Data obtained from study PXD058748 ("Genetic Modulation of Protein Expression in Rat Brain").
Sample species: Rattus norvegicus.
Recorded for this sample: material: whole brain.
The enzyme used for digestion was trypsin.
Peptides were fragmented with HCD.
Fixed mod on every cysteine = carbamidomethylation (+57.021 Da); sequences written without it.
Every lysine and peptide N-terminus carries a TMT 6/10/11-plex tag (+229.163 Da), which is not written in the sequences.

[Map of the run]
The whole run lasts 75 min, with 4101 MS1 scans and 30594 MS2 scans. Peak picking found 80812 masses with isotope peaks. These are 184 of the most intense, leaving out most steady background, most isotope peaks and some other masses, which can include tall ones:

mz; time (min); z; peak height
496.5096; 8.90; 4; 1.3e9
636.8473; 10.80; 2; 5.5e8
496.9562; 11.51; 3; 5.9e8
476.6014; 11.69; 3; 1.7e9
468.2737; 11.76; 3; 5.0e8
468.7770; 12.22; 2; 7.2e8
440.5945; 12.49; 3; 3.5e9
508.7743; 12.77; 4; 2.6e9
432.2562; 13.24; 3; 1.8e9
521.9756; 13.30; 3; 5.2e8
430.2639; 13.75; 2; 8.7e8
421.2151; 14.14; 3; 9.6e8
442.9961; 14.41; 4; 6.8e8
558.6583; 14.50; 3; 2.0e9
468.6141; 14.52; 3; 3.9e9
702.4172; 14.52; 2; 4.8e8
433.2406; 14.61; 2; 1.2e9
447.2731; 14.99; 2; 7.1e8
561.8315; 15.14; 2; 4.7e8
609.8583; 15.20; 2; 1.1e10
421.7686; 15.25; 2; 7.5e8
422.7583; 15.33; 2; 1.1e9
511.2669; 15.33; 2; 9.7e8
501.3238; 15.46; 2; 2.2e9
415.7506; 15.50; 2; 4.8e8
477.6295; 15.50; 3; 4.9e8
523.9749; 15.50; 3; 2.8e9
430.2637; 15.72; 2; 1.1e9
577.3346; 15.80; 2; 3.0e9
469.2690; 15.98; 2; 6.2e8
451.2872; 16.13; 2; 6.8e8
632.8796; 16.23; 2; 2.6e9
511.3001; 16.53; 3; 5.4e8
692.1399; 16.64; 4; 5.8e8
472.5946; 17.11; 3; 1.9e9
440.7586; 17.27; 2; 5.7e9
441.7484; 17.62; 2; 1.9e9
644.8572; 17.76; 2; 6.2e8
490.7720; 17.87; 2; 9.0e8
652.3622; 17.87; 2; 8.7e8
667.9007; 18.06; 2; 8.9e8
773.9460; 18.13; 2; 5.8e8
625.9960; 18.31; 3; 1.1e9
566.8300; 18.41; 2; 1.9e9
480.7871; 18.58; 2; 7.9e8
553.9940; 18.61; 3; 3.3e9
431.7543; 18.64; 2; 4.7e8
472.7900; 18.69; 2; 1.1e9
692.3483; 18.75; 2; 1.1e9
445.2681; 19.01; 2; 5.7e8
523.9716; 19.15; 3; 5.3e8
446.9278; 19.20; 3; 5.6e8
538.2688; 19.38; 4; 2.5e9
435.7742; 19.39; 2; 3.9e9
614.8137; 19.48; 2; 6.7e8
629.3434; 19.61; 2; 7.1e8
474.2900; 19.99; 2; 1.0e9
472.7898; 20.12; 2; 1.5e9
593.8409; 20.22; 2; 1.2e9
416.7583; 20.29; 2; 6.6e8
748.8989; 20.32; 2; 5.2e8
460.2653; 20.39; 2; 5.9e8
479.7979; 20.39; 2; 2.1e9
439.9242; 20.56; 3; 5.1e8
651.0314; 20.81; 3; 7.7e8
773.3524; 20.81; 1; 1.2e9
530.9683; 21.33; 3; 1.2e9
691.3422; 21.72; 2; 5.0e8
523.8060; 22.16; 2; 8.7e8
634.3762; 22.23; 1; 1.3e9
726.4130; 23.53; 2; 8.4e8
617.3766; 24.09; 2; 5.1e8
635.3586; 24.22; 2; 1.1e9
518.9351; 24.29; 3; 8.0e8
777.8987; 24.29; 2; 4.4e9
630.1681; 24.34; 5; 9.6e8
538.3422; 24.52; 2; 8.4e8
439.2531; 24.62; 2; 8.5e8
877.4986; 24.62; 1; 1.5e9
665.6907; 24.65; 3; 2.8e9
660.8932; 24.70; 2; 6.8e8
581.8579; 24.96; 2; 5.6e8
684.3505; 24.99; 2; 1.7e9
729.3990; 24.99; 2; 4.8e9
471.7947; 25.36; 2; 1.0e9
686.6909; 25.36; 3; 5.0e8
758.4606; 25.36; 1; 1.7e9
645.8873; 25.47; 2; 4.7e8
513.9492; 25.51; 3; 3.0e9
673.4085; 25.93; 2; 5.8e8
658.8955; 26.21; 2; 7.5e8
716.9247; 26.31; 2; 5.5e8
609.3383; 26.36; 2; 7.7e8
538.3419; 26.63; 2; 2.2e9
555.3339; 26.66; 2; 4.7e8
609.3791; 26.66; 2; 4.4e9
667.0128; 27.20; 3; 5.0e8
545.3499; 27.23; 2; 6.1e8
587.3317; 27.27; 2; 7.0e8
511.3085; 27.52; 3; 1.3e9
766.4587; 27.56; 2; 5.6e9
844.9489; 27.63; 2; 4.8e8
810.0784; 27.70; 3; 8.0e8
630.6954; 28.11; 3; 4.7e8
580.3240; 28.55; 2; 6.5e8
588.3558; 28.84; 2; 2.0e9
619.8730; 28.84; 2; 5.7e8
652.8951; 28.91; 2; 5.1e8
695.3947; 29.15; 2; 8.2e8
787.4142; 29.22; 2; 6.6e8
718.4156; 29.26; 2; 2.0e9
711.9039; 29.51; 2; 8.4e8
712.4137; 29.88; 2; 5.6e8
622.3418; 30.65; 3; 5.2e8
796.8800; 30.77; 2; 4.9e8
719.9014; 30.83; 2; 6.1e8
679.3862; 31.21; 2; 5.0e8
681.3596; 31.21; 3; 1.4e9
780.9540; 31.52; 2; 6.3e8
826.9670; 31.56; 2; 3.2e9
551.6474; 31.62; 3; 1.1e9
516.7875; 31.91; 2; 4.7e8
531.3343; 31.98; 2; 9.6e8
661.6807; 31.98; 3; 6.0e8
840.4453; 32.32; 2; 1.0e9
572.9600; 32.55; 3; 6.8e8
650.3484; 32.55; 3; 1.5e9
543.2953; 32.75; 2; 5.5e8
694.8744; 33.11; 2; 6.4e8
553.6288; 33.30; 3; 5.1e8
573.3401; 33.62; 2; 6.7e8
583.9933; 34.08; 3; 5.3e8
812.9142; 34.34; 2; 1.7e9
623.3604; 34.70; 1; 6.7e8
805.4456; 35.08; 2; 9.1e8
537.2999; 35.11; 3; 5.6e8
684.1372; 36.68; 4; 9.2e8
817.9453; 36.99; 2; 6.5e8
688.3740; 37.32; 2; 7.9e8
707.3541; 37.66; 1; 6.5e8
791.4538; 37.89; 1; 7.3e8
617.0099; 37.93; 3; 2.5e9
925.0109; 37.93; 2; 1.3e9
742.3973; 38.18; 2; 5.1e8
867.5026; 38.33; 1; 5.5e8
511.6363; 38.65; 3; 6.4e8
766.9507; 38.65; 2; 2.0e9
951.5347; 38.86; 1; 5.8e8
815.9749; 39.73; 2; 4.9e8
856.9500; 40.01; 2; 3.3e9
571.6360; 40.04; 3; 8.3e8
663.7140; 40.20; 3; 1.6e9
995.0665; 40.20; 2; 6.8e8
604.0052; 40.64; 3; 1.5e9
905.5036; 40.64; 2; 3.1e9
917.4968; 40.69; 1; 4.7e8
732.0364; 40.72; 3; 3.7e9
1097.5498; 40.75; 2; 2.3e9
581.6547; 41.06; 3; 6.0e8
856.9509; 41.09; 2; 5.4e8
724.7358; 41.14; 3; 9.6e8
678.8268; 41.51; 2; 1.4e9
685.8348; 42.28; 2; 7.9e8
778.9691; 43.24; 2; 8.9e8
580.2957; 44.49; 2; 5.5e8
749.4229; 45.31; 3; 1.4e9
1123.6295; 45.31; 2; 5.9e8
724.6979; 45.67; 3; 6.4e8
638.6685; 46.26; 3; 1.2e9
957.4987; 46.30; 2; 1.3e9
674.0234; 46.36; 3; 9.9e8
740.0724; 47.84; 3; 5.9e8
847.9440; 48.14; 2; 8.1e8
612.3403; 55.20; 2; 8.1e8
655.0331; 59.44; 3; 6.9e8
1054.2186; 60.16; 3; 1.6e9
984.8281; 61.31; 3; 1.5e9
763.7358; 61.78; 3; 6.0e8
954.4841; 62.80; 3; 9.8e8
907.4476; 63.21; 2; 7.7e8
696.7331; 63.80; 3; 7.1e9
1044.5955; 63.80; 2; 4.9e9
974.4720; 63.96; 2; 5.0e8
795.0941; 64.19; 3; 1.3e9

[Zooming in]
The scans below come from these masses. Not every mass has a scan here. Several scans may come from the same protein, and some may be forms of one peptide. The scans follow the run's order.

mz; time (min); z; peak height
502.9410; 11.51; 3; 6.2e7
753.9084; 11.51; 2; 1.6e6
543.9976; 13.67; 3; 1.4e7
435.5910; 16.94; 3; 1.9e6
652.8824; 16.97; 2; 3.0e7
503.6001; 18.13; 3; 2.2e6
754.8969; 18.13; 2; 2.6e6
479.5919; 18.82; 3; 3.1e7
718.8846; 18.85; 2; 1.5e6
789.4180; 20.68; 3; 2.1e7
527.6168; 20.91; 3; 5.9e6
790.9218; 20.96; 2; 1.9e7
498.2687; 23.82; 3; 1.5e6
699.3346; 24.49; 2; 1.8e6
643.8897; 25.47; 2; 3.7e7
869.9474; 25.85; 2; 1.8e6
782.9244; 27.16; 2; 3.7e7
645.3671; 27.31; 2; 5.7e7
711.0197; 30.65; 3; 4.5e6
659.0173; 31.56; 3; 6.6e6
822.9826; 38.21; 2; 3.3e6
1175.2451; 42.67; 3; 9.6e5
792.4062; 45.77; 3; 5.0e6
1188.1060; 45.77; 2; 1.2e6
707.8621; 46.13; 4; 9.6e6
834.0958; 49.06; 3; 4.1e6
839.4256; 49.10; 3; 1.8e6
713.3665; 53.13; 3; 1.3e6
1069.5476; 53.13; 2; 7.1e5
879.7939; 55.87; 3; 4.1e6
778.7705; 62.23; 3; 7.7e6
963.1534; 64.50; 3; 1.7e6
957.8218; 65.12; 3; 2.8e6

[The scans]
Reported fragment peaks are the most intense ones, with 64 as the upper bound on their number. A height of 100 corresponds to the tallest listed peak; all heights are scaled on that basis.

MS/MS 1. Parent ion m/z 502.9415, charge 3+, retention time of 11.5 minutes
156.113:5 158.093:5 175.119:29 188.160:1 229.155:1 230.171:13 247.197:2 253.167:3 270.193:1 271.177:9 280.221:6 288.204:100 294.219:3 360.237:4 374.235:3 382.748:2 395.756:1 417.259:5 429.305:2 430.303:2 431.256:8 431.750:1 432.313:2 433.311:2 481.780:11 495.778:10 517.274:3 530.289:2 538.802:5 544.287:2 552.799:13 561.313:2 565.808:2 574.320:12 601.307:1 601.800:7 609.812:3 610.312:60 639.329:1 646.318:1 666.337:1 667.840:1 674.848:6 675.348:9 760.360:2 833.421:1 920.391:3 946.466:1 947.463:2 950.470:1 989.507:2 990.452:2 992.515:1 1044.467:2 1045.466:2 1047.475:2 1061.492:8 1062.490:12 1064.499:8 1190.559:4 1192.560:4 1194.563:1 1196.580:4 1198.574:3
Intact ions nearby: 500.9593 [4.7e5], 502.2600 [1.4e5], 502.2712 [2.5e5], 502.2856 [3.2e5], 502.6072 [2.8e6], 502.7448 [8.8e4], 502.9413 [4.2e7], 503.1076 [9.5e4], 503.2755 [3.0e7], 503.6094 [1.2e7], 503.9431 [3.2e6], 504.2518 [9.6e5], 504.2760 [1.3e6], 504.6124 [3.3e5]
Suggested sequence: KCNENDIR
Conf.: high
From: CUGBP, Elav-like family member 2 (Celf2, A0A8I5ZWV8)
Assigned peaks: y1-NH3 = 158.09 | y1 = 175.12 | intact tag = 230.17 | y2-H2O = 270.19 | y2-NH3 = 271.18 | y2 = 288.20 | b1++ = 294.22 | b2++ = 374.24 | b3++ = 431.26 | b4++ = 495.78 | y4 = 517.27 | b5-NH3++ = 544.29 | b5++ = 552.80 | b6-H2O++ = 601.31 | b6-NH3++ = 601.80 | b6++ = 610.31 | y5 = 646.32 | y6 = 760.36 | y7 = 920.39

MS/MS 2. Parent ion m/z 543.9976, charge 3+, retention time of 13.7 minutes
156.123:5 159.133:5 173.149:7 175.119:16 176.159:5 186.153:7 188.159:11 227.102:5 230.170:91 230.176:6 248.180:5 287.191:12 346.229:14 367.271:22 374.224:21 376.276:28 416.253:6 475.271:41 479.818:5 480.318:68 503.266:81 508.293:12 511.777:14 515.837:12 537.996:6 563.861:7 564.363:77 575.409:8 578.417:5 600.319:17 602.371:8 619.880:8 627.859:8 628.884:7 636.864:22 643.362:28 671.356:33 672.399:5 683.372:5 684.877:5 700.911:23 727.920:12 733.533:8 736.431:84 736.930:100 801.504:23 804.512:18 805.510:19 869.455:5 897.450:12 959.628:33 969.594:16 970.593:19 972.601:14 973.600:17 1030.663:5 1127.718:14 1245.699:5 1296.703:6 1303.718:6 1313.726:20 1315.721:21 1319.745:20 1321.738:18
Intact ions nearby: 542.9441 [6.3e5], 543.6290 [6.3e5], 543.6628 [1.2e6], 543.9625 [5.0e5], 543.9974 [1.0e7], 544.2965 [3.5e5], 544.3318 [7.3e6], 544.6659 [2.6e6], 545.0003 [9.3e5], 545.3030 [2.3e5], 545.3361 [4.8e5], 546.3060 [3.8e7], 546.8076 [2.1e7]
Suggested sequence: GSEPAPEKK
Conf.: high
From: Small ArfGAP2 (Smap2, A0A8J8XM71)
Assigned peaks: int. EP = 227.10 | intact tag = 230.17 | b1 = 287.19 | a2 = 346.23 | y2++ = 367.27 | b2 = 374.22 | y1 = 376.28 | a3 = 475.27 | y4++ = 480.32 | b3 = 503.27 | y5++ = 515.84 | p-H2O+++ = 538.00 | y6++ = 564.36 | b4 = 600.32 | y7-H2O++ = 619.88 | b8++ = 627.86 | y7++ = 628.88 | a5 = 643.36 | b5 = 671.36 | y8++ = 672.40 | y2 = 733.53 | a7 = 869.46 | b7 = 897.45 | y4 = 959.63 | y5 = 1030.66 | y6 = 1127.72

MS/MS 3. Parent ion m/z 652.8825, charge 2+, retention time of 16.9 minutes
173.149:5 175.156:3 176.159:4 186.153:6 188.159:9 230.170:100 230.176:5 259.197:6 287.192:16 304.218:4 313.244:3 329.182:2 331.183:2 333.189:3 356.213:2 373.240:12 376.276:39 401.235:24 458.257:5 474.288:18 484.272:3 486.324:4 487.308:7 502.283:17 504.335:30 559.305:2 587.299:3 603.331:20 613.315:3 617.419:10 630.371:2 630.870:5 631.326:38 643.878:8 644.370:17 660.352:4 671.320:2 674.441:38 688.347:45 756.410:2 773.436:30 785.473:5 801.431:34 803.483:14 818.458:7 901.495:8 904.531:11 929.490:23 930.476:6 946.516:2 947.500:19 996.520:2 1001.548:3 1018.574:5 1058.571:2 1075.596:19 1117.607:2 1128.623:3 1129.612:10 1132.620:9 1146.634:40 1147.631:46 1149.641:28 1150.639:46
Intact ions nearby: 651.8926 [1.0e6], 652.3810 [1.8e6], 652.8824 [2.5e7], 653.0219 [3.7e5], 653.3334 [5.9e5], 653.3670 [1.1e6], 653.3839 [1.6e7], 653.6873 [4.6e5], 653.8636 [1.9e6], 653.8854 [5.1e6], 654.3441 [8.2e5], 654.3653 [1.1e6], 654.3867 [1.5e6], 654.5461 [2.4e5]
Suggested sequence: GNTEGLQK
Conf.: high
From: Apolipoprotein A-IV (Apoa4, P02651)
Assigned peaks: intact tag = 230.17 | a1 = 259.20 | b1 = 287.19 | a2 = 373.24 | y1 = 376.28 | b2 = 401.24 | a3 = 474.29 | b3-H2O = 484.27 | y2-H2O = 486.32 | y2-NH3 = 487.31 | b3 = 502.28 | y2 = 504.34 | a4 = 603.33 | b4-H2O = 613.32 | y3 = 617.42 | b4 = 631.33 | p-H2O++ = 643.88 | p-NH3++ = 644.37 | a5 = 660.35 | b5-NH3 = 671.32 | y4 = 674.44 | b5 = 688.35 | a6 = 773.44 | y5-H2O = 785.47 | b6 = 801.43 | y5 = 803.48 | a7 = 901.50 | y6 = 904.53 | b7 = 929.49 | y7-NH3 = 1001.55 | y7 = 1018.57

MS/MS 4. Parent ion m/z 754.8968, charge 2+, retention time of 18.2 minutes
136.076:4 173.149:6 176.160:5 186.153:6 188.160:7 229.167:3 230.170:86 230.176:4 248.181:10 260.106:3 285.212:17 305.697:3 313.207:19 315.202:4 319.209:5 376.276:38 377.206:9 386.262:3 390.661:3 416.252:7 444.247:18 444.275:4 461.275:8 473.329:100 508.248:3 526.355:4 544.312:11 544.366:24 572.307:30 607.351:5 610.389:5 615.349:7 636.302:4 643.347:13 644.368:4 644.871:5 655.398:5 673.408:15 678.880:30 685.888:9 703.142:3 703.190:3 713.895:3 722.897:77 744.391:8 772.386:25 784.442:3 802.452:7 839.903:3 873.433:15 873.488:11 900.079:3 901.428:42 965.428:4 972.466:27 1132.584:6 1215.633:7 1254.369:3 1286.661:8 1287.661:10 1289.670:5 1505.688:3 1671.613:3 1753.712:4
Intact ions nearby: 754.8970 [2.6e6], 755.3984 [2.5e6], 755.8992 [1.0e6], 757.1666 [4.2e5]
Suggested sequence: M(ox)MQAEEAPK
Conf.: high
From: Calcium-transporting ATPase type 2C member 1 (Atp2c1, Q64566)
Assigned peaks: intact tag = 230.17 | y1 = 376.28 | b1 = 377.21 | b2-CH4SO = 444.25 | y2 = 473.33 | b2 = 508.25 | y3-H2O = 526.36 | y3 = 544.37 | b3-CH4SO = 572.31 | b3 = 636.30 | b4-CH4SO = 643.35 | y4-H2O = 655.40 | y4 = 673.41 | p-CH4SO++ = 722.90 | b5-CH4SO = 772.39 | y5-H2O = 784.44 | y5 = 802.45 | y6 = 873.49 | b6-CH4SO = 901.43 | b6 = 965.43 | b7-CH4SO = 972.47 | y8 = 1132.58

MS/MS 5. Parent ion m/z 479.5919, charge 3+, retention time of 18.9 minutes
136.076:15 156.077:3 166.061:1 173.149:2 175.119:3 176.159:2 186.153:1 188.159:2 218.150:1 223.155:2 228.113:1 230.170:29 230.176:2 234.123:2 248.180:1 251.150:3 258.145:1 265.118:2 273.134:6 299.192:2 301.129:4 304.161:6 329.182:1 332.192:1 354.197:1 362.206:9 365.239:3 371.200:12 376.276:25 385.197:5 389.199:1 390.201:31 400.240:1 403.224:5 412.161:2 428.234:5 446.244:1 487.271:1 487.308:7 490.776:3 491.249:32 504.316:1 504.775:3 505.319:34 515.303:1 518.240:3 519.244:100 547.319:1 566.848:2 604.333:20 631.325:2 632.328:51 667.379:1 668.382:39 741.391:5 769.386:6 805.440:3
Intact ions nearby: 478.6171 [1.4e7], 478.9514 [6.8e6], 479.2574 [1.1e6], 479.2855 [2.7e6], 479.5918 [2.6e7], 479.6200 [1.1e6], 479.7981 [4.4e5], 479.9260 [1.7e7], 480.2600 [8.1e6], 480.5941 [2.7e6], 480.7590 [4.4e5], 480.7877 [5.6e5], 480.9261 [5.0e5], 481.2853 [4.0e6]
Suggested sequence: CELHYEK
Conf.: high
From: Haptoglobin (Hp, P06866)
Assigned peaks: imm(Y) = 136.08 | int. LH-CO = 223.16 | intact tag = 230.17 | int. LH = 251.15 | int. HY-CO = 273.13 | int. HY = 301.13 | a1 = 362.21 | y1 = 376.28 | b4++ = 385.20 | b1 = 390.20 | y4++ = 403.22 | y2-H2O = 487.31 | a2 = 491.25 | y2 = 505.32 | b2 = 519.24 | a3 = 604.33 | b3 = 632.33 | y3 = 668.38 | a4 = 741.39 | b4 = 769.39 | y4 = 805.44

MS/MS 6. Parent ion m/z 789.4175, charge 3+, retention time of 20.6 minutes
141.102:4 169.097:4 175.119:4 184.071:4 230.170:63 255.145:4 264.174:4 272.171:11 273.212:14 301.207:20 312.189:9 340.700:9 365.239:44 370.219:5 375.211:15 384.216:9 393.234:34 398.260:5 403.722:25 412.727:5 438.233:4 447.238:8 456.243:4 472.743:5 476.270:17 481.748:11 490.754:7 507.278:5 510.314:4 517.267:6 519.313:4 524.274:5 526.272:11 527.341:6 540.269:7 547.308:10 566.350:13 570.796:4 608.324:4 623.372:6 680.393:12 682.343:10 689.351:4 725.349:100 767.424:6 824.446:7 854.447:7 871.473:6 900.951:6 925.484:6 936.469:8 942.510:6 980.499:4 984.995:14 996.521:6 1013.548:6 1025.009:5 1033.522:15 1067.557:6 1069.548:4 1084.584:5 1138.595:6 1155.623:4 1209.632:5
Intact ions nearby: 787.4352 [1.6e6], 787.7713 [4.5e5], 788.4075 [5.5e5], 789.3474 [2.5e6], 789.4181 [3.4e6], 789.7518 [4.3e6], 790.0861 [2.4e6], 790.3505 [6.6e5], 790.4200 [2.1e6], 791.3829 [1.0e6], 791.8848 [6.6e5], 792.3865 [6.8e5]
Suggested sequence: APPAGGSGSSAAAAAAAGGTEVRPR
Conf.: high
From: Adenylate cyclase type 5 (Adcy5, Q04400)
Assigned peaks: y1 = 175.12 | intact tag = 230.17 | y2-NH3 = 255.15 | y4++ = 264.17 | y2 = 272.17 | a1 = 273.21 | b1 = 301.21 | b2 = 398.26 | y10++ = 507.28 | y4-NH3 = 510.31 | y4 = 527.34 | b4 = 566.35 | b5 = 623.37 | b6 = 680.39 | y24+++ = 689.35 | b7 = 767.42 | b8 = 824.45 | y8-NH3 = 854.45 | y8 = 871.47 | y21++ = 900.95 | y9-NH3 = 925.48 | y22++ = 936.47 | y9 = 942.51 | b10-H2O = 980.50 | y23++ = 985.00 | y10-NH3 = 996.52 | y10 = 1013.55 | y24-NH3++ = 1025.01 | y24++ = 1033.52 | y11-NH3 = 1067.56 | b11 = 1069.55 | y11 = 1084.58 | y12-NH3 = 1138.60 | y12 = 1155.62 | y13-NH3 = 1209.63

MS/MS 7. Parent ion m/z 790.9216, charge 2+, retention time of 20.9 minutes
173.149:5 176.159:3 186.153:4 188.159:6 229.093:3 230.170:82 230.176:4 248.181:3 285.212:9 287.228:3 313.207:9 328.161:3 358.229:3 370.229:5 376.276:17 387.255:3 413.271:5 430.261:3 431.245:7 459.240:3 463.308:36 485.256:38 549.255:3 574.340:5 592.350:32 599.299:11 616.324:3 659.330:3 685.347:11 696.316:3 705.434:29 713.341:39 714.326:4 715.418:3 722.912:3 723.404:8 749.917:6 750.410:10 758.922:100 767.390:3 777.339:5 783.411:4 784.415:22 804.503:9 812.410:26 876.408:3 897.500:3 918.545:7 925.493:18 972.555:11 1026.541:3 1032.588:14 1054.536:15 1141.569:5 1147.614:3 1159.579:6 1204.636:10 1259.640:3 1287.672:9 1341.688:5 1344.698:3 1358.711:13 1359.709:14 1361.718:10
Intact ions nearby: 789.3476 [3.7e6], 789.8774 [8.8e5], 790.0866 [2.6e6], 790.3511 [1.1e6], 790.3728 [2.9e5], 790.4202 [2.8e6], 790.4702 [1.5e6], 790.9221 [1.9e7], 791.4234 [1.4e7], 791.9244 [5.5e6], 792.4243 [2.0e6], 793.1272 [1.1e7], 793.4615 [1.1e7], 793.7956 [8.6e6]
Suggested sequence: M(ox)GDNNVIESK
Conf.: high
From: Dynactin subunit 6 (Dctn6, A0A8I5Y4I3)
Assigned peaks: intact tag = 230.17 | int. NNV = 328.16 | b2-CH4SO = 370.23 | y1 = 376.28 | y2 = 463.31 | b3-CH4SO = 485.26 | b3 = 549.26 | y3-H2O = 574.34 | y3 = 592.35 | b4-CH4SO = 599.30 | y4 = 705.43 | b5-CH4SO = 713.34 | p-CH4SO++ = 758.92 | b5 = 777.34 | y5 = 804.50 | b6-CH4SO = 812.41 | b6 = 876.41 | y6 = 918.55 | b7-CH4SO = 925.49 | y7 = 1032.59 | b8-CH4SO = 1054.54 | b9-CH4SO = 1141.57 | y8 = 1147.61 | y9 = 1204.64

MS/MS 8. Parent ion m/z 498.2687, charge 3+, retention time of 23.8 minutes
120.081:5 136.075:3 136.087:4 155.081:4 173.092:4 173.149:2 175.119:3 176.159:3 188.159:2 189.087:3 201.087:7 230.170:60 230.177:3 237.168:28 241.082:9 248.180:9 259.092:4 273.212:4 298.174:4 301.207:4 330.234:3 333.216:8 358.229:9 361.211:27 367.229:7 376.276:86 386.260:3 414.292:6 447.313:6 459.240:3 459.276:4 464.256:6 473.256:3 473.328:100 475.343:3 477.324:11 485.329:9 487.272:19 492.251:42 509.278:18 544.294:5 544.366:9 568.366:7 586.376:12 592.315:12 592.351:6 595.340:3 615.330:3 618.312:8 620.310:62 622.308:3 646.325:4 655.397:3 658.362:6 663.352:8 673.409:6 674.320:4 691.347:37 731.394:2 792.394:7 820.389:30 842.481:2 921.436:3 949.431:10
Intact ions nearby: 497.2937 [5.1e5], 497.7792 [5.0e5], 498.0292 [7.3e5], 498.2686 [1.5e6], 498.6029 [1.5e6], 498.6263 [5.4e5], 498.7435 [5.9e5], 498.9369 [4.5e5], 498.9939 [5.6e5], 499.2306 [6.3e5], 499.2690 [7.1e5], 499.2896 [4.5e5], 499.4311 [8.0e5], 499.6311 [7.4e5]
Relative to scan 4, this peptide measures about 15.99 Da lighter. Shared peaks include scan 4's y1, y2, y3 and y4. Moved by the same mass: that scan's b1 to 361.21, b2 to 492.25, b3 to 620.31, b6 to 949.43.
Suggested sequence: MMQAEEAPK
Conf.: high
From: Calcium-transporting ATPase type 2C member 1 (Atp2c1, Q64566)
Assigned peaks: int. AE-CO = 173.09 | int. AE = 201.09 | intact tag = 230.17 | y2++ = 237.17 | int. EE-H2O = 241.08 | int. EE = 259.09 | a1 = 333.22 | b1 = 361.21 | y1 = 376.28 | a2 = 464.26 | y2 = 473.33 | b2 = 492.25 | y3 = 544.37 | a3 = 592.32 | b3 = 620.31 | y4-H2O = 655.40 | a4 = 663.35 | y4 = 673.41 | b4-NH3 = 674.32 | b4 = 691.35 | a5 = 792.39 | b5 = 820.39 | a6 = 921.44 | b6 = 949.43

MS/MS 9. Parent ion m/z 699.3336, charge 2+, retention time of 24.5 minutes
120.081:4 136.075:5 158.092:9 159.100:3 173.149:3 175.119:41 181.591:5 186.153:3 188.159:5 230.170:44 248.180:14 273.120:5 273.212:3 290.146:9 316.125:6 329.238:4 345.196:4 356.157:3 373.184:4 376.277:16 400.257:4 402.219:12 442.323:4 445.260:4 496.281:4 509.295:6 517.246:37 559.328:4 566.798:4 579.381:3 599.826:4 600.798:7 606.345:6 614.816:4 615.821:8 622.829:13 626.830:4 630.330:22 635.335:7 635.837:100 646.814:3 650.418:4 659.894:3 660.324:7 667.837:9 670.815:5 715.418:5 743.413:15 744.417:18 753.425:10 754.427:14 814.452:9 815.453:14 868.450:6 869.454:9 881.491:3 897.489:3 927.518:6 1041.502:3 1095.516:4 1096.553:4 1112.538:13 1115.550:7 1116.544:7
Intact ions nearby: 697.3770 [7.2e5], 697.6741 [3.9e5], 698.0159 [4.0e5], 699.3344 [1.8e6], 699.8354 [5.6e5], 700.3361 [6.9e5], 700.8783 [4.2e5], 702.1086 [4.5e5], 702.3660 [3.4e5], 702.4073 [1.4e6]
Suggested sequence: GDDLLAM(ox)M(ox)DR
Conf.: high
From: Protein OSCP1 (Oscp1, Q4QQS3)
Assigned peaks: y1-NH3 = 158.09 | y1 = 175.12 | intact tag = 230.17 | y2-NH3 = 273.12 | y2 = 290.15 | y3-CH4SO = 373.18 | b2 = 402.22 | b3 = 517.25 | b4 = 630.33 | a5 = 715.42 | b5 = 743.41 | b6 = 814.45 | b7-CH4SO = 897.49

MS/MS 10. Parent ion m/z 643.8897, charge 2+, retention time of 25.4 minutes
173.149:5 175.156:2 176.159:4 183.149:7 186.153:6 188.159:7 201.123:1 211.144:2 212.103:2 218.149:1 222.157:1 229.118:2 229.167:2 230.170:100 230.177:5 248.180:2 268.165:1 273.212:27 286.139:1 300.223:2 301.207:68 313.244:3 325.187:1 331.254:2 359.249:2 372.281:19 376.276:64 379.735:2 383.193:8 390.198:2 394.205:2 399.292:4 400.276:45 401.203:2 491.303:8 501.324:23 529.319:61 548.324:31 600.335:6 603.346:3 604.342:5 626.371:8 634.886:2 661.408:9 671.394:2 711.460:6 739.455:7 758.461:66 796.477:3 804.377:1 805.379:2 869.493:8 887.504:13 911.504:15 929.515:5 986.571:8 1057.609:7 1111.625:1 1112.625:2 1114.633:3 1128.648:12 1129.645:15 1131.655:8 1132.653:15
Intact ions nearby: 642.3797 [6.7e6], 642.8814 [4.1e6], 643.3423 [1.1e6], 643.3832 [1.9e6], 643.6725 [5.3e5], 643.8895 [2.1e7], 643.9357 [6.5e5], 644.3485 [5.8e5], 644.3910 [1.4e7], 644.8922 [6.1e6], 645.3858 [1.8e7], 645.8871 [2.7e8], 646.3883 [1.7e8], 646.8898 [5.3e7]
Suggested sequence: AVEPLGDK
Conf.: high
From: Apolipoprotein A-IV (Apoa4, P02651)
Assigned peaks: int. PL-CO = 183.15 | int. VE-CO = 201.12 | int. PL = 211.14 | int. VE = 229.12 | intact tag = 230.17 | int. PLG = 268.17 | a1 = 273.21 | int. LGD = 286.14 | b1 = 301.21 | y1-NH3 = 359.25 | a2 = 372.28 | y1 = 376.28 | y5++ = 379.74 | int. PLGD = 383.19 | b2 = 400.28 | y2 = 491.30 | a3 = 501.32 | b3 = 529.32 | y3 = 548.32 | b4 = 626.37 | p-H2O++ = 634.89 | y4 = 661.41 | a5 = 711.46 | b5 = 739.46 | y5 = 758.46 | b6 = 796.48 | y6-H2O = 869.49 | y6 = 887.50 | b7 = 911.50 | y7 = 986.57

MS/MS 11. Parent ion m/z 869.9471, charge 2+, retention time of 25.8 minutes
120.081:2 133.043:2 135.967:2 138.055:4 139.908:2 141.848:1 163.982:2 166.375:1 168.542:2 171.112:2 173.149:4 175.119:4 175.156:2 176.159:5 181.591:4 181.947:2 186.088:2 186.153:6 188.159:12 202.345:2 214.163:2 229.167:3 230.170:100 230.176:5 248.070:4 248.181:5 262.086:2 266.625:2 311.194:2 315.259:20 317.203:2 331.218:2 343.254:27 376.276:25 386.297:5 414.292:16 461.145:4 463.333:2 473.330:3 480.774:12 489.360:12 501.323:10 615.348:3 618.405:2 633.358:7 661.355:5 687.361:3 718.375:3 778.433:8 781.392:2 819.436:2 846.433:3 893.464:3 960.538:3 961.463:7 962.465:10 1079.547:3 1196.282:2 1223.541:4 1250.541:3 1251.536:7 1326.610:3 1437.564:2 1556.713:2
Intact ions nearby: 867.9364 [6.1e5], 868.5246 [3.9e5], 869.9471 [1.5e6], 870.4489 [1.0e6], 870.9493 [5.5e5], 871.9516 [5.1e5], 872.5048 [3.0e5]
Suggested sequence: LASCGQDCEIK
Conf.: high
From: WD repeat, SAM and U-box domain-containing protein 1 (Wdsub1, Q5FVN8)
Assigned peaks: imm(C(cam)) = 133.04 | intact tag = 230.17 | a1 = 315.26 | b1 = 343.25 | y1 = 376.28 | a2 = 386.30 | b2 = 414.29 | int. CGQD = 461.15 | a3 = 473.33 | y2 = 489.36 | b3 = 501.32 | y3 = 618.41 | a4 = 633.36 | b4 = 661.36 | b5 = 718.38 | y4 = 778.43 | b6 = 846.43 | y5 = 893.46 | b7 = 961.46 | b9 = 1250.54

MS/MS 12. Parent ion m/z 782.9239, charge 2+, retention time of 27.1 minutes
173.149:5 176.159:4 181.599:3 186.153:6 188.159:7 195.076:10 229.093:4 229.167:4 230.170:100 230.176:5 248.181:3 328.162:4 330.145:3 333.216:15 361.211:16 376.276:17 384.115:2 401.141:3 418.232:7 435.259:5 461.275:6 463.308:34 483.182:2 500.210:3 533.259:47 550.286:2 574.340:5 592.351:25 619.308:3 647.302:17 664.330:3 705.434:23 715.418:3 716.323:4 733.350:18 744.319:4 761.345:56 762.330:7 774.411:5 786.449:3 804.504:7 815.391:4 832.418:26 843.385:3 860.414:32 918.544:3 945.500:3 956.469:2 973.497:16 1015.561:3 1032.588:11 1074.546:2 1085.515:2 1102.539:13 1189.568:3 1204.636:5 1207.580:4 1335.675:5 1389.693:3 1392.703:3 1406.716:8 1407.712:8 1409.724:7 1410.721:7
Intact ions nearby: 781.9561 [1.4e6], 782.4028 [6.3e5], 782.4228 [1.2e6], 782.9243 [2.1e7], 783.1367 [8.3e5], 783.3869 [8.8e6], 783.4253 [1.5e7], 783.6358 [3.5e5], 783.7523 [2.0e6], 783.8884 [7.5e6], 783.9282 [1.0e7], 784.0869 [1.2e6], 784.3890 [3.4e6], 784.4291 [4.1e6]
Relative to scan 7, the neutral mass is about 16.00 Da lighter. Shared peaks include that scan's y1, y2, y3, y4, y5, y6, y7 and y9. Moved by the same mass: that scan's b3 to 533.26, b5 to 761.35, b6 to 860.41.
Suggested sequence: MGDNNVIESK
Conf.: high
From: Dynactin subunit 6 (Dctn6, A0A8I5Y4I3)
Assigned peaks: int. NN = 229.09 | intact tag = 230.17 | int. NNV = 328.16 | a1 = 333.22 | b1 = 361.21 | y1 = 376.28 | int. GDNN = 401.14 | b2 = 418.23 | y2 = 463.31 | b3 = 533.26 | y3-H2O = 574.34 | y3 = 592.35 | a4 = 619.31 | b4 = 647.30 | y4 = 705.43 | a5 = 733.35 | b5-NH3 = 744.32 | b5 = 761.35 | p-NH3++ = 774.41 | y5 = 804.50 | a6 = 832.42 | b6-NH3 = 843.39 | b6 = 860.41 | y6 = 918.54 | a7 = 945.50 | b7-NH3 = 956.47 | b7 = 973.50 | y7-NH3 = 1015.56 | y7 = 1032.59 | a8 = 1074.55 | b8-NH3 = 1085.52 | b8 = 1102.54 | b9 = 1189.57 | y9 = 1204.64

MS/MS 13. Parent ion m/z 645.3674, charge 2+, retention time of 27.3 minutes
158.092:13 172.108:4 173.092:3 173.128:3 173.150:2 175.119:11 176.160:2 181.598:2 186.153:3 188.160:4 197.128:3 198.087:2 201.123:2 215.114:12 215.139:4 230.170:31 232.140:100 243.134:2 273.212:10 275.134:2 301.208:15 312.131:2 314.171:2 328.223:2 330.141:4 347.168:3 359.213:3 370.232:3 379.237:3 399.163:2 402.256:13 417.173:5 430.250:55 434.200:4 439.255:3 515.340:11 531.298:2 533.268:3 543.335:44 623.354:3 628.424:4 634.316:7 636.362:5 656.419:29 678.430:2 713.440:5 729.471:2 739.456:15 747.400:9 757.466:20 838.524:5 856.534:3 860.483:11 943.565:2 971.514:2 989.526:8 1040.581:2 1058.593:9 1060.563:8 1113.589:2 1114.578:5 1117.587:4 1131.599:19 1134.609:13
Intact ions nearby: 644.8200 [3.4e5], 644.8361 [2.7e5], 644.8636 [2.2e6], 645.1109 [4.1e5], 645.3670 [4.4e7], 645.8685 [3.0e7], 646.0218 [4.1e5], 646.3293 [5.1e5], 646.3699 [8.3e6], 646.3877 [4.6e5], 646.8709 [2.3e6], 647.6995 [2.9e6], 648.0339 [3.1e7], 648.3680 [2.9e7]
Suggested sequence: AEIITVSDGR
Conf.: high
From: Vacuolar protein-sorting-associated protein 25 (Vps25, P0C0A1)
Assigned peaks: y1-NH3 = 158.09 | int. TV-CO = 173.13 | y1 = 175.12 | int. IT-H2O = 197.13 | int. TV = 201.12 | y2-NH3 = 215.11 | int. IT = 215.14 | intact tag = 230.17 | y2 = 232.14 | int. EI = 243.13 | a1 = 273.21 | b1 = 301.21 | int. IIT = 328.22 | y3-NH3 = 330.14 | y3 = 347.17 | a2 = 402.26 | y4-NH3 = 417.17 | b2 = 430.25 | y4 = 434.20 | a3 = 515.34 | y5 = 533.27 | b3 = 543.34 | a4 = 628.42 | y6 = 634.32 | p-H2O++ = 636.36 | b4 = 656.42 | a5 = 729.47 | b5-H2O = 739.46 | y7 = 747.40 | b5 = 757.47 | b6-H2O = 838.52 | b6 = 856.53 | y8 = 860.48 | b7 = 943.57 | y9-H2O = 971.51 | y9 = 989.53 | b8-H2O = 1040.58 | b8 = 1058.59

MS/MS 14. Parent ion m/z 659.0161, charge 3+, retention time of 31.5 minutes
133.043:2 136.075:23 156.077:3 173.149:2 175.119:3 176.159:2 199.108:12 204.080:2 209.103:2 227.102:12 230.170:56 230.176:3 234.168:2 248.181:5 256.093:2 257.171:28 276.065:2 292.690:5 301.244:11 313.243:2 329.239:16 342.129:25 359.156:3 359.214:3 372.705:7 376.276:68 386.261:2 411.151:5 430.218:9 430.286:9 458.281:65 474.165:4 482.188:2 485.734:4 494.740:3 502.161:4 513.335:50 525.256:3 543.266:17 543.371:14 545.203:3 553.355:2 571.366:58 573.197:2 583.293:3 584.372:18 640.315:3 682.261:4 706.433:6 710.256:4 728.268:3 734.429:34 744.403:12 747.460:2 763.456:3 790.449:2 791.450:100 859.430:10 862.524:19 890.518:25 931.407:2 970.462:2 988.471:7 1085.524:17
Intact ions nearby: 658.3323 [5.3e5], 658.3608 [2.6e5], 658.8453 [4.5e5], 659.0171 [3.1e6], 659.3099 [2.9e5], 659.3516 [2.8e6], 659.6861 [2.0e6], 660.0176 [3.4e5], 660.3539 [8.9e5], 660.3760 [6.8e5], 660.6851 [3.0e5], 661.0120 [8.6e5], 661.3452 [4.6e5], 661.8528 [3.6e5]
Suggested sequence: VEIYGVPEDCAHK
Conf.: high
From: Phosphoinositide phospholipase C (Plcd3, A0ABK0LMR7)
Assigned peaks: imm(C(cam)) = 133.04 | imm(Y) = 136.08 | int. PE-CO = 199.11 | int. AH = 209.10 | int. PE = 227.10 | intact tag = 230.17 | y2++ = 257.17 | int. DC = 276.07 | y3++ = 292.69 | a1 = 301.24 | b1 = 329.24 | int. PED = 342.13 | y4++ = 372.71 | y1 = 376.28 | y5++ = 430.22 | a2 = 430.29 | b2 = 458.28 | y6-H2O++ = 485.73 | y6++ = 494.74 | int. PEDC = 502.16 | y2 = 513.34 | y7++ = 543.27 | a3 = 543.37 | b3-H2O = 553.36 | b3 = 571.37 | int. PEDCA = 573.20 | y3 = 584.37 | a4 = 706.43 | int. PEDCAH = 710.26 | b4 = 734.43 | y4 = 744.40 | a5 = 763.46 | b5 = 791.45 | y5 = 859.43 | a6 = 862.52 | b6 = 890.52 | y6-H2O = 970.46 | y6 = 988.47 | y7 = 1085.52

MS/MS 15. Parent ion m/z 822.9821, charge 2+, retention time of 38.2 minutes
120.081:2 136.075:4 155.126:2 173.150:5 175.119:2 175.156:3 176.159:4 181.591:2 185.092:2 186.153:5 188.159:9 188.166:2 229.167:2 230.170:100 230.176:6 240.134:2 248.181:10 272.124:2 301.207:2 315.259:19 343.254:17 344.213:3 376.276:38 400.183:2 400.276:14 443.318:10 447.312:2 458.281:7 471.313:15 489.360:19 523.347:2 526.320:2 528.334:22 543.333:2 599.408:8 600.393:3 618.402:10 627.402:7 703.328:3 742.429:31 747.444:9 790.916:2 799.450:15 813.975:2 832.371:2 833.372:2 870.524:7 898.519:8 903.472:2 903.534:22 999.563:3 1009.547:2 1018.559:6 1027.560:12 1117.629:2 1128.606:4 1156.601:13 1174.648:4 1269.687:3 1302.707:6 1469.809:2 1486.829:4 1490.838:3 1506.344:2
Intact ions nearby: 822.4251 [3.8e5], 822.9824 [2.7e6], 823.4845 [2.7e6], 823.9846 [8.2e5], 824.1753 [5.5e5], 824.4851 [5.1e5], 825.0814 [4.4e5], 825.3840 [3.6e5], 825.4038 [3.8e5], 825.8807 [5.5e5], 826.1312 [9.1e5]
Suggested sequence: LGAGVDGVEEIK
Conf.: high
From: Ribosomal protein S6 kinase (Rps6ka2, A0A8I6AWJ2)
Assigned peaks: intact tag = 230.17 | int. GVD = 272.12 | a1 = 315.26 | b1 = 343.25 | y1 = 376.28 | b2 = 400.28 | a3 = 443.32 | b3 = 471.31 | y2 = 489.36 | b4 = 528.33 | a5 = 599.41 | y3-H2O = 600.39 | y3 = 618.40 | b5 = 627.40 | b6 = 742.43 | y4 = 747.44 | b7 = 799.45 | p-H2O++ = 813.98 | a8 = 870.52 | b8 = 898.52 | y6 = 903.53 | a9 = 999.56 | b9-H2O = 1009.55 | y7 = 1018.56 | b9 = 1027.56 | y8 = 1117.63 | a10 = 1128.61 | b10 = 1156.60 | y9 = 1174.65 | b11 = 1269.69 | y11 = 1302.71

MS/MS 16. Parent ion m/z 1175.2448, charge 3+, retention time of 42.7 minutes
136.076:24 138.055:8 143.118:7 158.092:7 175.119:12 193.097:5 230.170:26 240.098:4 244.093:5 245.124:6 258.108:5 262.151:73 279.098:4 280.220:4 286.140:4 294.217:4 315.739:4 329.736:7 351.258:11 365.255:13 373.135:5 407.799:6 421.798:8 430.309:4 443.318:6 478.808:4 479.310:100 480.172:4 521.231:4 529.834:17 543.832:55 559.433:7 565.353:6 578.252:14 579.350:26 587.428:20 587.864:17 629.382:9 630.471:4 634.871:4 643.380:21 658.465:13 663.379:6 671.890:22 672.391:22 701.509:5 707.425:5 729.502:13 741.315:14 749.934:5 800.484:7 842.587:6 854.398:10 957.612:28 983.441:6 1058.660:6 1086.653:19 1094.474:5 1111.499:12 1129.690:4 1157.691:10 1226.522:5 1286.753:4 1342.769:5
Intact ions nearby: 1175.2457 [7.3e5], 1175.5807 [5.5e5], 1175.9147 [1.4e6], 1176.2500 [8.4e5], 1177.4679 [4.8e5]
Suggested sequence: KAALDEAQGVGLDSTGYYDQEIYGGSDSR
Conf.: high
From: Splicing factor 3B subunit 1 (Sf3b1, G3V7T6)
Assigned peaks: imm(Y) = 136.08 | y1-NH3 = 158.09 | y1 = 175.12 | intact tag = 230.17 | int. QE-H2O = 240.10 | int. DQ = 244.09 | y2-NH3 = 245.12 | int. QE = 258.11 | y2 = 262.15 | int. YD = 279.10 | int. GLD = 286.14 | b1++ = 294.22 | b2++ = 329.74 | b3++ = 365.26 | int. DQE = 373.14 | b4++ = 421.80 | b5++ = 479.31 | y5 = 521.23 | b6++ = 543.83 | a1 = 559.43 | y6 = 578.25 | b7++ = 579.35 | b1 = 587.43 | a2 = 630.47 | b8-NH3++ = 634.87 | b8++ = 643.38 | b2 = 658.47 | b9-NH3++ = 663.38 | b9++ = 671.89 | b9++ isotope = 672.39 | a3 = 701.51 | b3 = 729.50 | y7 = 741.32 | b11++ = 749.93 | b4 = 842.59 | y8 = 854.40 | b5 = 957.61 | y9 = 983.44 | a6 = 1058.66 | b6 = 1086.65 | y10-NH3 = 1094.47 | y10 = 1111.50 | a7 = 1129.69 | b7 = 1157.69 | y11 = 1226.52 | b9 = 1342.77

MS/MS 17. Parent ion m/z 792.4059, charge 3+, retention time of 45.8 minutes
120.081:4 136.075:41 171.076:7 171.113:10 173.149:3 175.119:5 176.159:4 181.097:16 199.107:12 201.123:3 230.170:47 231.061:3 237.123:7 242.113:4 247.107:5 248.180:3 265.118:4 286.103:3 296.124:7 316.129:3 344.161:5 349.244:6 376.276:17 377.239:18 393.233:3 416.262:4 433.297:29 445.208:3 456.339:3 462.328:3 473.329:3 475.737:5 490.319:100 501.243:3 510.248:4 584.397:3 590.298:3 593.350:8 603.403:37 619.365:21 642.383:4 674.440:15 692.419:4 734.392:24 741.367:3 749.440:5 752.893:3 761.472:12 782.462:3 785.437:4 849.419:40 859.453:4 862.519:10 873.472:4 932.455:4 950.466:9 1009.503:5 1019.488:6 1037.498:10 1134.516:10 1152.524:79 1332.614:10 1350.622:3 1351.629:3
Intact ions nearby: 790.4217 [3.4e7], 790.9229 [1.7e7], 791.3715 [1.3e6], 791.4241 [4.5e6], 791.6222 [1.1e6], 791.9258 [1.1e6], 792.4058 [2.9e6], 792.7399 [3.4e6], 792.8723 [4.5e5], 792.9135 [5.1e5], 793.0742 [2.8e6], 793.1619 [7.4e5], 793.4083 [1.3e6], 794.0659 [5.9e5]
Suggested sequence: FLEDDTSDPTYTSALGGK
Conf.: high
From: receptor protein-tyrosine kinase (Ephb2, F1MAJ0)
Assigned peaks: imm(F) = 120.08 | imm(Y) = 136.08 | int. LG = 171.11 | int. PT-H2O = 181.10 | int. PT = 199.11 | intact tag = 230.17 | int. DD = 231.06 | int. TY-CO = 237.12 | int. TY-H2O = 247.11 | int. TY = 265.12 | a1 = 349.24 | y1 = 376.28 | b1 = 377.24 | y2 = 433.30 | a2 = 462.33 | b2 = 490.32 | y4 = 603.40 | b3 = 619.37 | y5 = 674.44 | b4 = 734.39 | y6 = 761.47 | b5 = 849.42 | y7 = 862.52 | b6-H2O = 932.46 | b6 = 950.47 | a7 = 1009.50 | b7-H2O = 1019.49 | b7 = 1037.50 | b8-H2O = 1134.52 | b8 = 1152.52 | b10-H2O = 1332.61 | b10 = 1350.62 | b10 isotope = 1351.63

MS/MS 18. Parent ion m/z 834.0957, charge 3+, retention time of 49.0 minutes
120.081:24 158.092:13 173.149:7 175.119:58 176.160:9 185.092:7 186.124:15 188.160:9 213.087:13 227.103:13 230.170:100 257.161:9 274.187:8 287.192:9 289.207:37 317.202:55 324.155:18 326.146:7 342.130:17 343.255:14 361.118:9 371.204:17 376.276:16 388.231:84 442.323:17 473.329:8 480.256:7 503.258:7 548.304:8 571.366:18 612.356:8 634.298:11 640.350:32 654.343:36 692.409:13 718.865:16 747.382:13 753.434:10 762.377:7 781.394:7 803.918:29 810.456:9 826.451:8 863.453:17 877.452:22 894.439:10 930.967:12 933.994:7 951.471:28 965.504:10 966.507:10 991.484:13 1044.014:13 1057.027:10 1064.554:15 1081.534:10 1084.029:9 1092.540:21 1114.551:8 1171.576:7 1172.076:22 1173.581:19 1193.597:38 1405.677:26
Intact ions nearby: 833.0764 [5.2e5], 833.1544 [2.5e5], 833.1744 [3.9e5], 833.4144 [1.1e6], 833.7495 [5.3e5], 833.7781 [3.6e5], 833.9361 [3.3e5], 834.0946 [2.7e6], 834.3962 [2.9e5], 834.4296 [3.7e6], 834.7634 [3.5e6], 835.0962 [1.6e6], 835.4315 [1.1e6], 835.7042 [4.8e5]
Suggested sequence: SPPELGERPDEIGFIMDNVR
Conf.: high
From: Plexin-A1 (Plxna1, A0A8I6AGW9)
Assigned peaks: imm(F) = 120.08 | y1-NH3 = 158.09 | y1 = 175.12 | int. PD-CO = 185.09 | int. PD = 213.09 | int. PE = 227.10 | intact tag = 230.17 | y2-NH3 = 257.16 | y2 = 274.19 | a1 = 289.21 | b1 = 317.20 | int. PPE = 324.16 | int. PDE = 342.13 | int. MDN = 361.12 | y3-NH3 = 371.20 | y3 = 388.23 | y4 = 503.26 | b8++ = 548.30 | a4 = 612.36 | y5 = 634.30 | b4 = 640.35 | b10++ = 654.34 | b11++ = 718.87 | y6 = 747.38 | b5 = 753.43 | y13++ = 781.39 | b13++ = 803.92 | b6 = 810.46 | b14++ = 877.45 | y16++ = 930.97 | b15++ = 933.99 | y8 = 951.47 | y18++ = 1044.01 | b17++ = 1057.03 | y9 = 1064.55 | y19-NH3++ = 1084.03 | y19++ = 1092.54 | y10 = 1193.60 | y12 = 1405.68

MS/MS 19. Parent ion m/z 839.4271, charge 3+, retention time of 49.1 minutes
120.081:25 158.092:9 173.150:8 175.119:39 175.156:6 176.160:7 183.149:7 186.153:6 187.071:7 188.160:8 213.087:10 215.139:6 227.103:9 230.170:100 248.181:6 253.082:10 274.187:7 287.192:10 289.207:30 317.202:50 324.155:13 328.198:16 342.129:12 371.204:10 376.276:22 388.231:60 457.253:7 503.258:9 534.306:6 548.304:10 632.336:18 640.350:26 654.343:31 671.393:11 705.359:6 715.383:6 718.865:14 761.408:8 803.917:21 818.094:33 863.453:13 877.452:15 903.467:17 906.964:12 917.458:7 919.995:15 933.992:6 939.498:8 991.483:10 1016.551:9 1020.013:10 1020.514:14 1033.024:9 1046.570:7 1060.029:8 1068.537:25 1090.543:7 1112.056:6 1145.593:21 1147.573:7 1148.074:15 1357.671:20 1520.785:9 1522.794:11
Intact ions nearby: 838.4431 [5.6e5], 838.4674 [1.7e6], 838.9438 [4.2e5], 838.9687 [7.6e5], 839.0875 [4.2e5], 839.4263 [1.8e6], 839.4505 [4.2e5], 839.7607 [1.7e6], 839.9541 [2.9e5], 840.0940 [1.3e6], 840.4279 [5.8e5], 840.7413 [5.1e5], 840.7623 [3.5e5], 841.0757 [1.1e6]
Compared with scan 18, this peptide measures about 15.99 Da heavier. The peaks in common include that scan's b11++, b13++, b14++, b15++, y1, y2, y3 and y4.
Suggested sequence: SPPELGERPDEIGFIM(ox)DNVR
Conf.: high
From: Plexin-A1 (Plxna1, A0A8I6AGW9)
Assigned peaks: imm(F) = 120.08 | y1-NH3 = 158.09 | y1 = 175.12 | intact tag = 230.17 | y2 = 274.19 | a1 = 289.21 | b1 = 317.20 | int. PPE = 324.16 | int. PDE = 342.13 | y3-NH3 = 371.20 | y3 = 388.23 | y4 = 503.26 | b8++ = 548.30 | b4 = 640.35 | b10++ = 654.34 | b11++ = 718.87 | b13++ = 803.92 | p-CH4SO+++ = 818.09 | b14++ = 877.45 | y8-CH4SO = 903.47 | b15++ = 933.99 | b7 = 939.50 | y9-CH4SO = 1016.55 | y10-CH4SO = 1145.59 | y12-CH4SO = 1357.67

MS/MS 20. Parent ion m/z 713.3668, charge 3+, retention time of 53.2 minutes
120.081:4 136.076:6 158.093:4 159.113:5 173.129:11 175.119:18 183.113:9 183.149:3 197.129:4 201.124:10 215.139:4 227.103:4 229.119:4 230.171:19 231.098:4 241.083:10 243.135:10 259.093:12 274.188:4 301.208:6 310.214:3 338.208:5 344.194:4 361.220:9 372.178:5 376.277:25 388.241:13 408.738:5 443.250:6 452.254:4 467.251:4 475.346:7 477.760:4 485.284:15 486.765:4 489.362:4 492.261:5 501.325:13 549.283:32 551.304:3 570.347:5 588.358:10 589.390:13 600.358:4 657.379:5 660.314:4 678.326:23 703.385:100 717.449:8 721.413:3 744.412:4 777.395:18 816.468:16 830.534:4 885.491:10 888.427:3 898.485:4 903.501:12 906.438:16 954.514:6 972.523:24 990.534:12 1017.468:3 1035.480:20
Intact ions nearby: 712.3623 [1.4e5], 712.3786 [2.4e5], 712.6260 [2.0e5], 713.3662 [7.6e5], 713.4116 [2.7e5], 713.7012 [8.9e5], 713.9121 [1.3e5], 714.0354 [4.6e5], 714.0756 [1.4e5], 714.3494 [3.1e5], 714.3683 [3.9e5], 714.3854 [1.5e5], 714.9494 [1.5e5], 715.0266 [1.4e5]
Suggested sequence: ASLSDLSSLEEVEGMSVR
Conf.: high
From: E3 ubiquitin-protein ligase RNF34 (Rnf34, Q6AYH3)
Assigned peaks: y1-NH3 = 158.09 | int. SL-CO = 173.13 | y1 = 175.12 | int. SL-H2O = 183.11 | int. SL = 201.12 | int. LE-CO = 215.14 | int. DL = 229.12 | intact tag = 230.17 | int. EE-CO = 231.10 | int. EE-H2O = 241.08 | int. LE = 243.14 | int. EE = 259.09 | y2 = 274.19 | b1 = 301.21 | y3-NH3 = 344.19 | y3 = 361.22 | int. LEE = 372.18 | b2 = 388.24 | y4 = 492.26 | b3 = 501.33 | y5 = 549.28 | b4-H2O = 570.35 | b4 = 588.36 | y6-H2O = 660.31 | y6 = 678.33 | b5 = 703.39 | y7 = 777.40 | b6 = 816.47 | b7-H2O = 885.49 | y8-H2O = 888.43 | b7 = 903.50 | y8 = 906.44 | b8-H2O = 972.52 | b8 = 990.53 | y9-H2O = 1017.47 | y9 = 1035.48

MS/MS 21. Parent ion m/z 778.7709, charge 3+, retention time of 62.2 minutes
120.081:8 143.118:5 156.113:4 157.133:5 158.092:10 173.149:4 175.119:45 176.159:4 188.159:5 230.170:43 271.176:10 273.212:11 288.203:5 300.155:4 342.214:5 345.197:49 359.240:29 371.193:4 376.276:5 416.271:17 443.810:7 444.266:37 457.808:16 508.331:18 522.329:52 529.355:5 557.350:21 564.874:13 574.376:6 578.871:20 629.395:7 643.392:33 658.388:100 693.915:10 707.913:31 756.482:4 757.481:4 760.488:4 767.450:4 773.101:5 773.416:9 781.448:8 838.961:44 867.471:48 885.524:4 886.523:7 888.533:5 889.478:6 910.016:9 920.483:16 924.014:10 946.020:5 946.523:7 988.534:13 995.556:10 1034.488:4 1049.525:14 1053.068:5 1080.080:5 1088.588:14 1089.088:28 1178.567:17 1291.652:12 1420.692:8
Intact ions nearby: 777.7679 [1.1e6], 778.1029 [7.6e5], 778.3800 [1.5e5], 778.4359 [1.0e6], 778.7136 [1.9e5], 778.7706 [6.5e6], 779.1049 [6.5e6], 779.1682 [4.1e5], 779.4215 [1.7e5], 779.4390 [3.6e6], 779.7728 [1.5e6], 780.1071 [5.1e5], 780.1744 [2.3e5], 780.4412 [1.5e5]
Suggested sequence: DVIKEIEEFDGLEALR
Conf.: high
From: Ran GTPase-activating protein 1 (Rangap1, A0A0G2K5R3)
Assigned peaks: imm(F) = 120.08 | y1-NH3 = 158.09 | y1 = 175.12 | intact tag = 230.17 | y2-NH3 = 271.18 | y2 = 288.20 | int. GLE = 300.16 | y3-NH3 = 342.21 | b1 = 345.20 | y3 = 359.24 | int. GLEA = 371.19 | a2 = 416.27 | b2 = 444.27 | b4++ = 457.81 | b5++ = 522.33 | a3 = 529.36 | b3 = 557.35 | b6++ = 578.87 | b7++ = 643.39 | y6 = 658.39 | b8++ = 707.91 | p-NH3+++ = 773.10 | y7 = 773.42 | b9++ = 781.45 | b10++ = 838.96 | b11++ = 867.47 | y13++ = 889.48 | y8 = 920.48 | b12++ = 924.01 | y14++ = 946.02 | y14++ isotope = 946.52 | b13++ = 988.53 | y15++ = 995.56 | y9 = 1049.53 | y10 = 1178.57 | y11 = 1291.65 | y12 = 1420.69

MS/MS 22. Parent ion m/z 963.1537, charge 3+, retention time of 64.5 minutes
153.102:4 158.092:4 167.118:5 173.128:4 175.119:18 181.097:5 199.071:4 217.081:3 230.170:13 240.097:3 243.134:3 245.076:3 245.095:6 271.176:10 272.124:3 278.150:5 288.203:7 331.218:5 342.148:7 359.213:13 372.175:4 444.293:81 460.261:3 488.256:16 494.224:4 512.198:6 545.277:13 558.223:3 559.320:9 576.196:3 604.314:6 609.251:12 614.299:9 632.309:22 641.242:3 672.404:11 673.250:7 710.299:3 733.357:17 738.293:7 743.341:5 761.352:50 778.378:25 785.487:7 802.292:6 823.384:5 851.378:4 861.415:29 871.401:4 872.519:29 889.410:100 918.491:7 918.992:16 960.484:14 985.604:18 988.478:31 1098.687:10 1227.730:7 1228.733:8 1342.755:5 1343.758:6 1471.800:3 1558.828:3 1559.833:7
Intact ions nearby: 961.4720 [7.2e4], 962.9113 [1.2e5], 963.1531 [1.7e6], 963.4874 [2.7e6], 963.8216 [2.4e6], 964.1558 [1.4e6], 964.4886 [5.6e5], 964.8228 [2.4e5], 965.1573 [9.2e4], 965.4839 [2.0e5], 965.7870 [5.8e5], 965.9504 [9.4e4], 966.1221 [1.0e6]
Suggested sequence: EEGSEQVPPM(ox)SEDELISIIDGVLR
Conf.: high
From: Multiple coagulation factor deficiency protein 2 homolog (Mcfd2, Q8K5B3)
Assigned peaks: y1-NH3 = 158.09 | y1 = 175.12 | int. SE-H2O = 199.07 | int. SE = 217.08 | intact tag = 230.17 | int. EL = 243.13 | int. ED = 245.08 | int. PM(ox) = 245.10 | y2-NH3 = 271.18 | int. DGV = 272.12 | y2 = 288.20 | a1 = 331.22 | int. PPM(ox) = 342.15 | b1 = 359.21 | y4 = 444.29 | a2 = 460.26 | b2 = 488.26 | b3 = 545.28 | int. PPM(ox)SE = 558.22 | y5 = 559.32 | int. PM(ox)SED = 576.20 | a4 = 604.31 | b4-H2O = 614.30 | b4 = 632.31 | y6 = 672.40 | int. PPM(ox)SED = 673.25 | a5 = 733.36 | b5-H2O = 743.34 | b5 = 761.35 | y7 = 785.49 | a6 = 861.42 | b6-H2O = 871.40 | y8 = 872.52 | b6 = 889.41 | a7 = 960.48 | y9 = 985.60 | b7 = 988.48 | y10 = 1098.69 | y11 = 1227.73 | y11 isotope = 1228.73 | y12 = 1342.76 | y12 isotope = 1343.76 | y13 = 1471.80 | y14 = 1558.83

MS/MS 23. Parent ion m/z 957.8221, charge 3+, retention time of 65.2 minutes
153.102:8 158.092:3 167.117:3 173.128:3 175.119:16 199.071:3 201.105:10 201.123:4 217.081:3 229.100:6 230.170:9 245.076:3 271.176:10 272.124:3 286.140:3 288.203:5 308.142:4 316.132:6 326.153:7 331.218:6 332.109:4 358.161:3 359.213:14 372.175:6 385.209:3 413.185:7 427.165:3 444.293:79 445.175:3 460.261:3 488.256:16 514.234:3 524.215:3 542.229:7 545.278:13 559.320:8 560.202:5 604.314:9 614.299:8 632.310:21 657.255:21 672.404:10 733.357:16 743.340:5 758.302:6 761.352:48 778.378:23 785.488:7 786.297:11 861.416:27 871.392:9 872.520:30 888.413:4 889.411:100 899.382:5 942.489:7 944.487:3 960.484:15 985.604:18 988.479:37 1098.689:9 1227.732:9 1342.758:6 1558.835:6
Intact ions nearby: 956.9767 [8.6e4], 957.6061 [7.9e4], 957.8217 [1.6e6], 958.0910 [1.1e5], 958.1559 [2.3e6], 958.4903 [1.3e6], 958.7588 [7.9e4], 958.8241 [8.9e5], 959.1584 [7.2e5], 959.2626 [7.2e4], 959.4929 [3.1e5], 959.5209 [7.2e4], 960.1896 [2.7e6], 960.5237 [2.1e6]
Compared with scan 22, the neutral mass is about 15.99 Da lighter. The peaks in common include that scan's y6, y7, y8, y9, y10, y11, y12 and y14.
Suggested sequence: EEGSEQVPPMSEDELISIIDGVLR
Conf.: high
From: Multiple coagulation factor deficiency protein 2 homolog (Mcfd2, Q8K5B3)
Assigned peaks: y1-NH3 = 158.09 | int. IS-CO = 173.13 | y1 = 175.12 | int. SE-H2O = 199.07 | int. PM-CO = 201.11 | int. IS = 201.12 | int. SE = 217.08 | int. PM = 229.10 | intact tag = 230.17 | int. ED = 245.08 | y2-NH3 = 271.18 | int. DGV = 272.12 | int. IDG = 286.14 | y2 = 288.20 | int. PMS = 316.13 | int. PPM = 326.15 | a1 = 331.22 | int. SED = 332.11 | int. DEL = 358.16 | b1 = 359.21 | int. IDGV = 385.21 | int. PPMS = 413.19 | y4 = 444.29 | int. PMSE = 445.18 | a2 = 460.26 | b2 = 488.26 | int. PPMSE = 542.23 | b3 = 545.28 | y5 = 559.32 | int. PMSED = 560.20 | a4 = 604.31 | b4-H2O = 614.30 | b4 = 632.31 | int. PPMSED = 657.26 | y6 = 672.40 | a5 = 733.36 | b5-H2O = 743.34 | b5 = 761.35 | y7 = 785.49 | a6 = 861.42 | b6-H2O = 871.39 | y8 = 872.52 | b6 = 889.41 | y17++ = 942.49 | a7 = 960.48 | y9 = 985.60 | b7 = 988.48 | y10 = 1098.69 | y11 = 1227.73 | y12 = 1342.76 | y14 = 1558.84

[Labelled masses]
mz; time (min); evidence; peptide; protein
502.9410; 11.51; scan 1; KCNENDIR; Celf2
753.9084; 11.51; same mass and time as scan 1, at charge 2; KCNENDIR; Celf2
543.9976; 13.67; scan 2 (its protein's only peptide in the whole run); GSEPAPEKK; Smap2 (rests on one peptide)
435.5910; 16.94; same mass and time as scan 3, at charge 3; GNTEGLQK; Apoa4
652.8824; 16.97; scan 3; GNTEGLQK; Apoa4
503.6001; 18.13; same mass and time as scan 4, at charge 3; M(ox)MQAEEAPK; Atp2c1
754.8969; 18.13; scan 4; M(ox)MQAEEAPK; Atp2c1
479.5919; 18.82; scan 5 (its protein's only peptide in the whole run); CELHYEK; Hp (rests on one peptide)
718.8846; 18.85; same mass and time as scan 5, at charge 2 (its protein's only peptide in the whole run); CELHYEK; Hp (rests on one peptide)
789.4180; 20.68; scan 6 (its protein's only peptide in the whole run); APPAGGSGSSAAAAAAAGGTEVRPR; Adcy5 (rests on one peptide)
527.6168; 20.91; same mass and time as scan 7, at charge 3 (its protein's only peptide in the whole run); M(ox)GDNNVIESK; Dctn6 (rests on one peptide)
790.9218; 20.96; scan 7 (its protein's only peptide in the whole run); M(ox)GDNNVIESK; Dctn6 (rests on one peptide)
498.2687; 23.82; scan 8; MMQAEEAPK; Atp2c1
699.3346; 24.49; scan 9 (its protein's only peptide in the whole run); GDDLLAM(ox)M(ox)DR; Oscp1 (rests on one peptide)
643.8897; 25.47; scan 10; AVEPLGDK; Apoa4
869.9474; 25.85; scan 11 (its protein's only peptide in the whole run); LASCGQDCEIK; Wdsub1 (rests on one peptide)
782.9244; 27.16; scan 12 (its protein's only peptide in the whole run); MGDNNVIESK; Dctn6 (rests on one peptide)
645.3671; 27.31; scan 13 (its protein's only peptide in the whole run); AEIITVSDGR; Vps25 (rests on one peptide)
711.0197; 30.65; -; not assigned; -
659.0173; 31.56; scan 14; VEIYGVPEDCAHK; Plcd3
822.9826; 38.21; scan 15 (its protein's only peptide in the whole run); LGAGVDGVEEIK; Rps6ka2 (rests on one peptide)
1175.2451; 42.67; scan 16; KAALDEAQGVGLDSTGYYDQEIYGGSDSR; Sf3b1
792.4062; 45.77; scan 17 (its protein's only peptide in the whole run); FLEDDTSDPTYTSALGGK; Ephb2 (rests on one peptide)
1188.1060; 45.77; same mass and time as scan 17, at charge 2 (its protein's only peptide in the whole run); FLEDDTSDPTYTSALGGK; Ephb2 (rests on one peptide)
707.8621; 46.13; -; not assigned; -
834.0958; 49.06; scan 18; SPPELGERPDEIGFIMDNVR; Plxna1
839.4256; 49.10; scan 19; SPPELGERPDEIGFIM(ox)DNVR; Plxna1
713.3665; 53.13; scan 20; ASLSDLSSLEEVEGMSVR; Rnf34
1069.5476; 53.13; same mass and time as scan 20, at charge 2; ASLSDLSSLEEVEGMSVR; Rnf34
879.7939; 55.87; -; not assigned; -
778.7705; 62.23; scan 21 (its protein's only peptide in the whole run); DVIKEIEEFDGLEALR; Rangap1 (rests on one peptide)
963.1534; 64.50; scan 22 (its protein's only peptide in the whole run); EEGSEQVPPM(ox)SEDELISIIDGVLR; Mcfd2 (rests on one peptide)
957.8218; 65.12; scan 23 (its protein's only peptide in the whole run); EEGSEQVPPMSEDELISIIDGVLR; Mcfd2 (rests on one peptide)

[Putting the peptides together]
- Scans 3 and 10: 2 peptides of Apolipoprotein A-IV (Apoa4, P02651). These scans cover residues 280-287 and 306-313 of its 391 residues.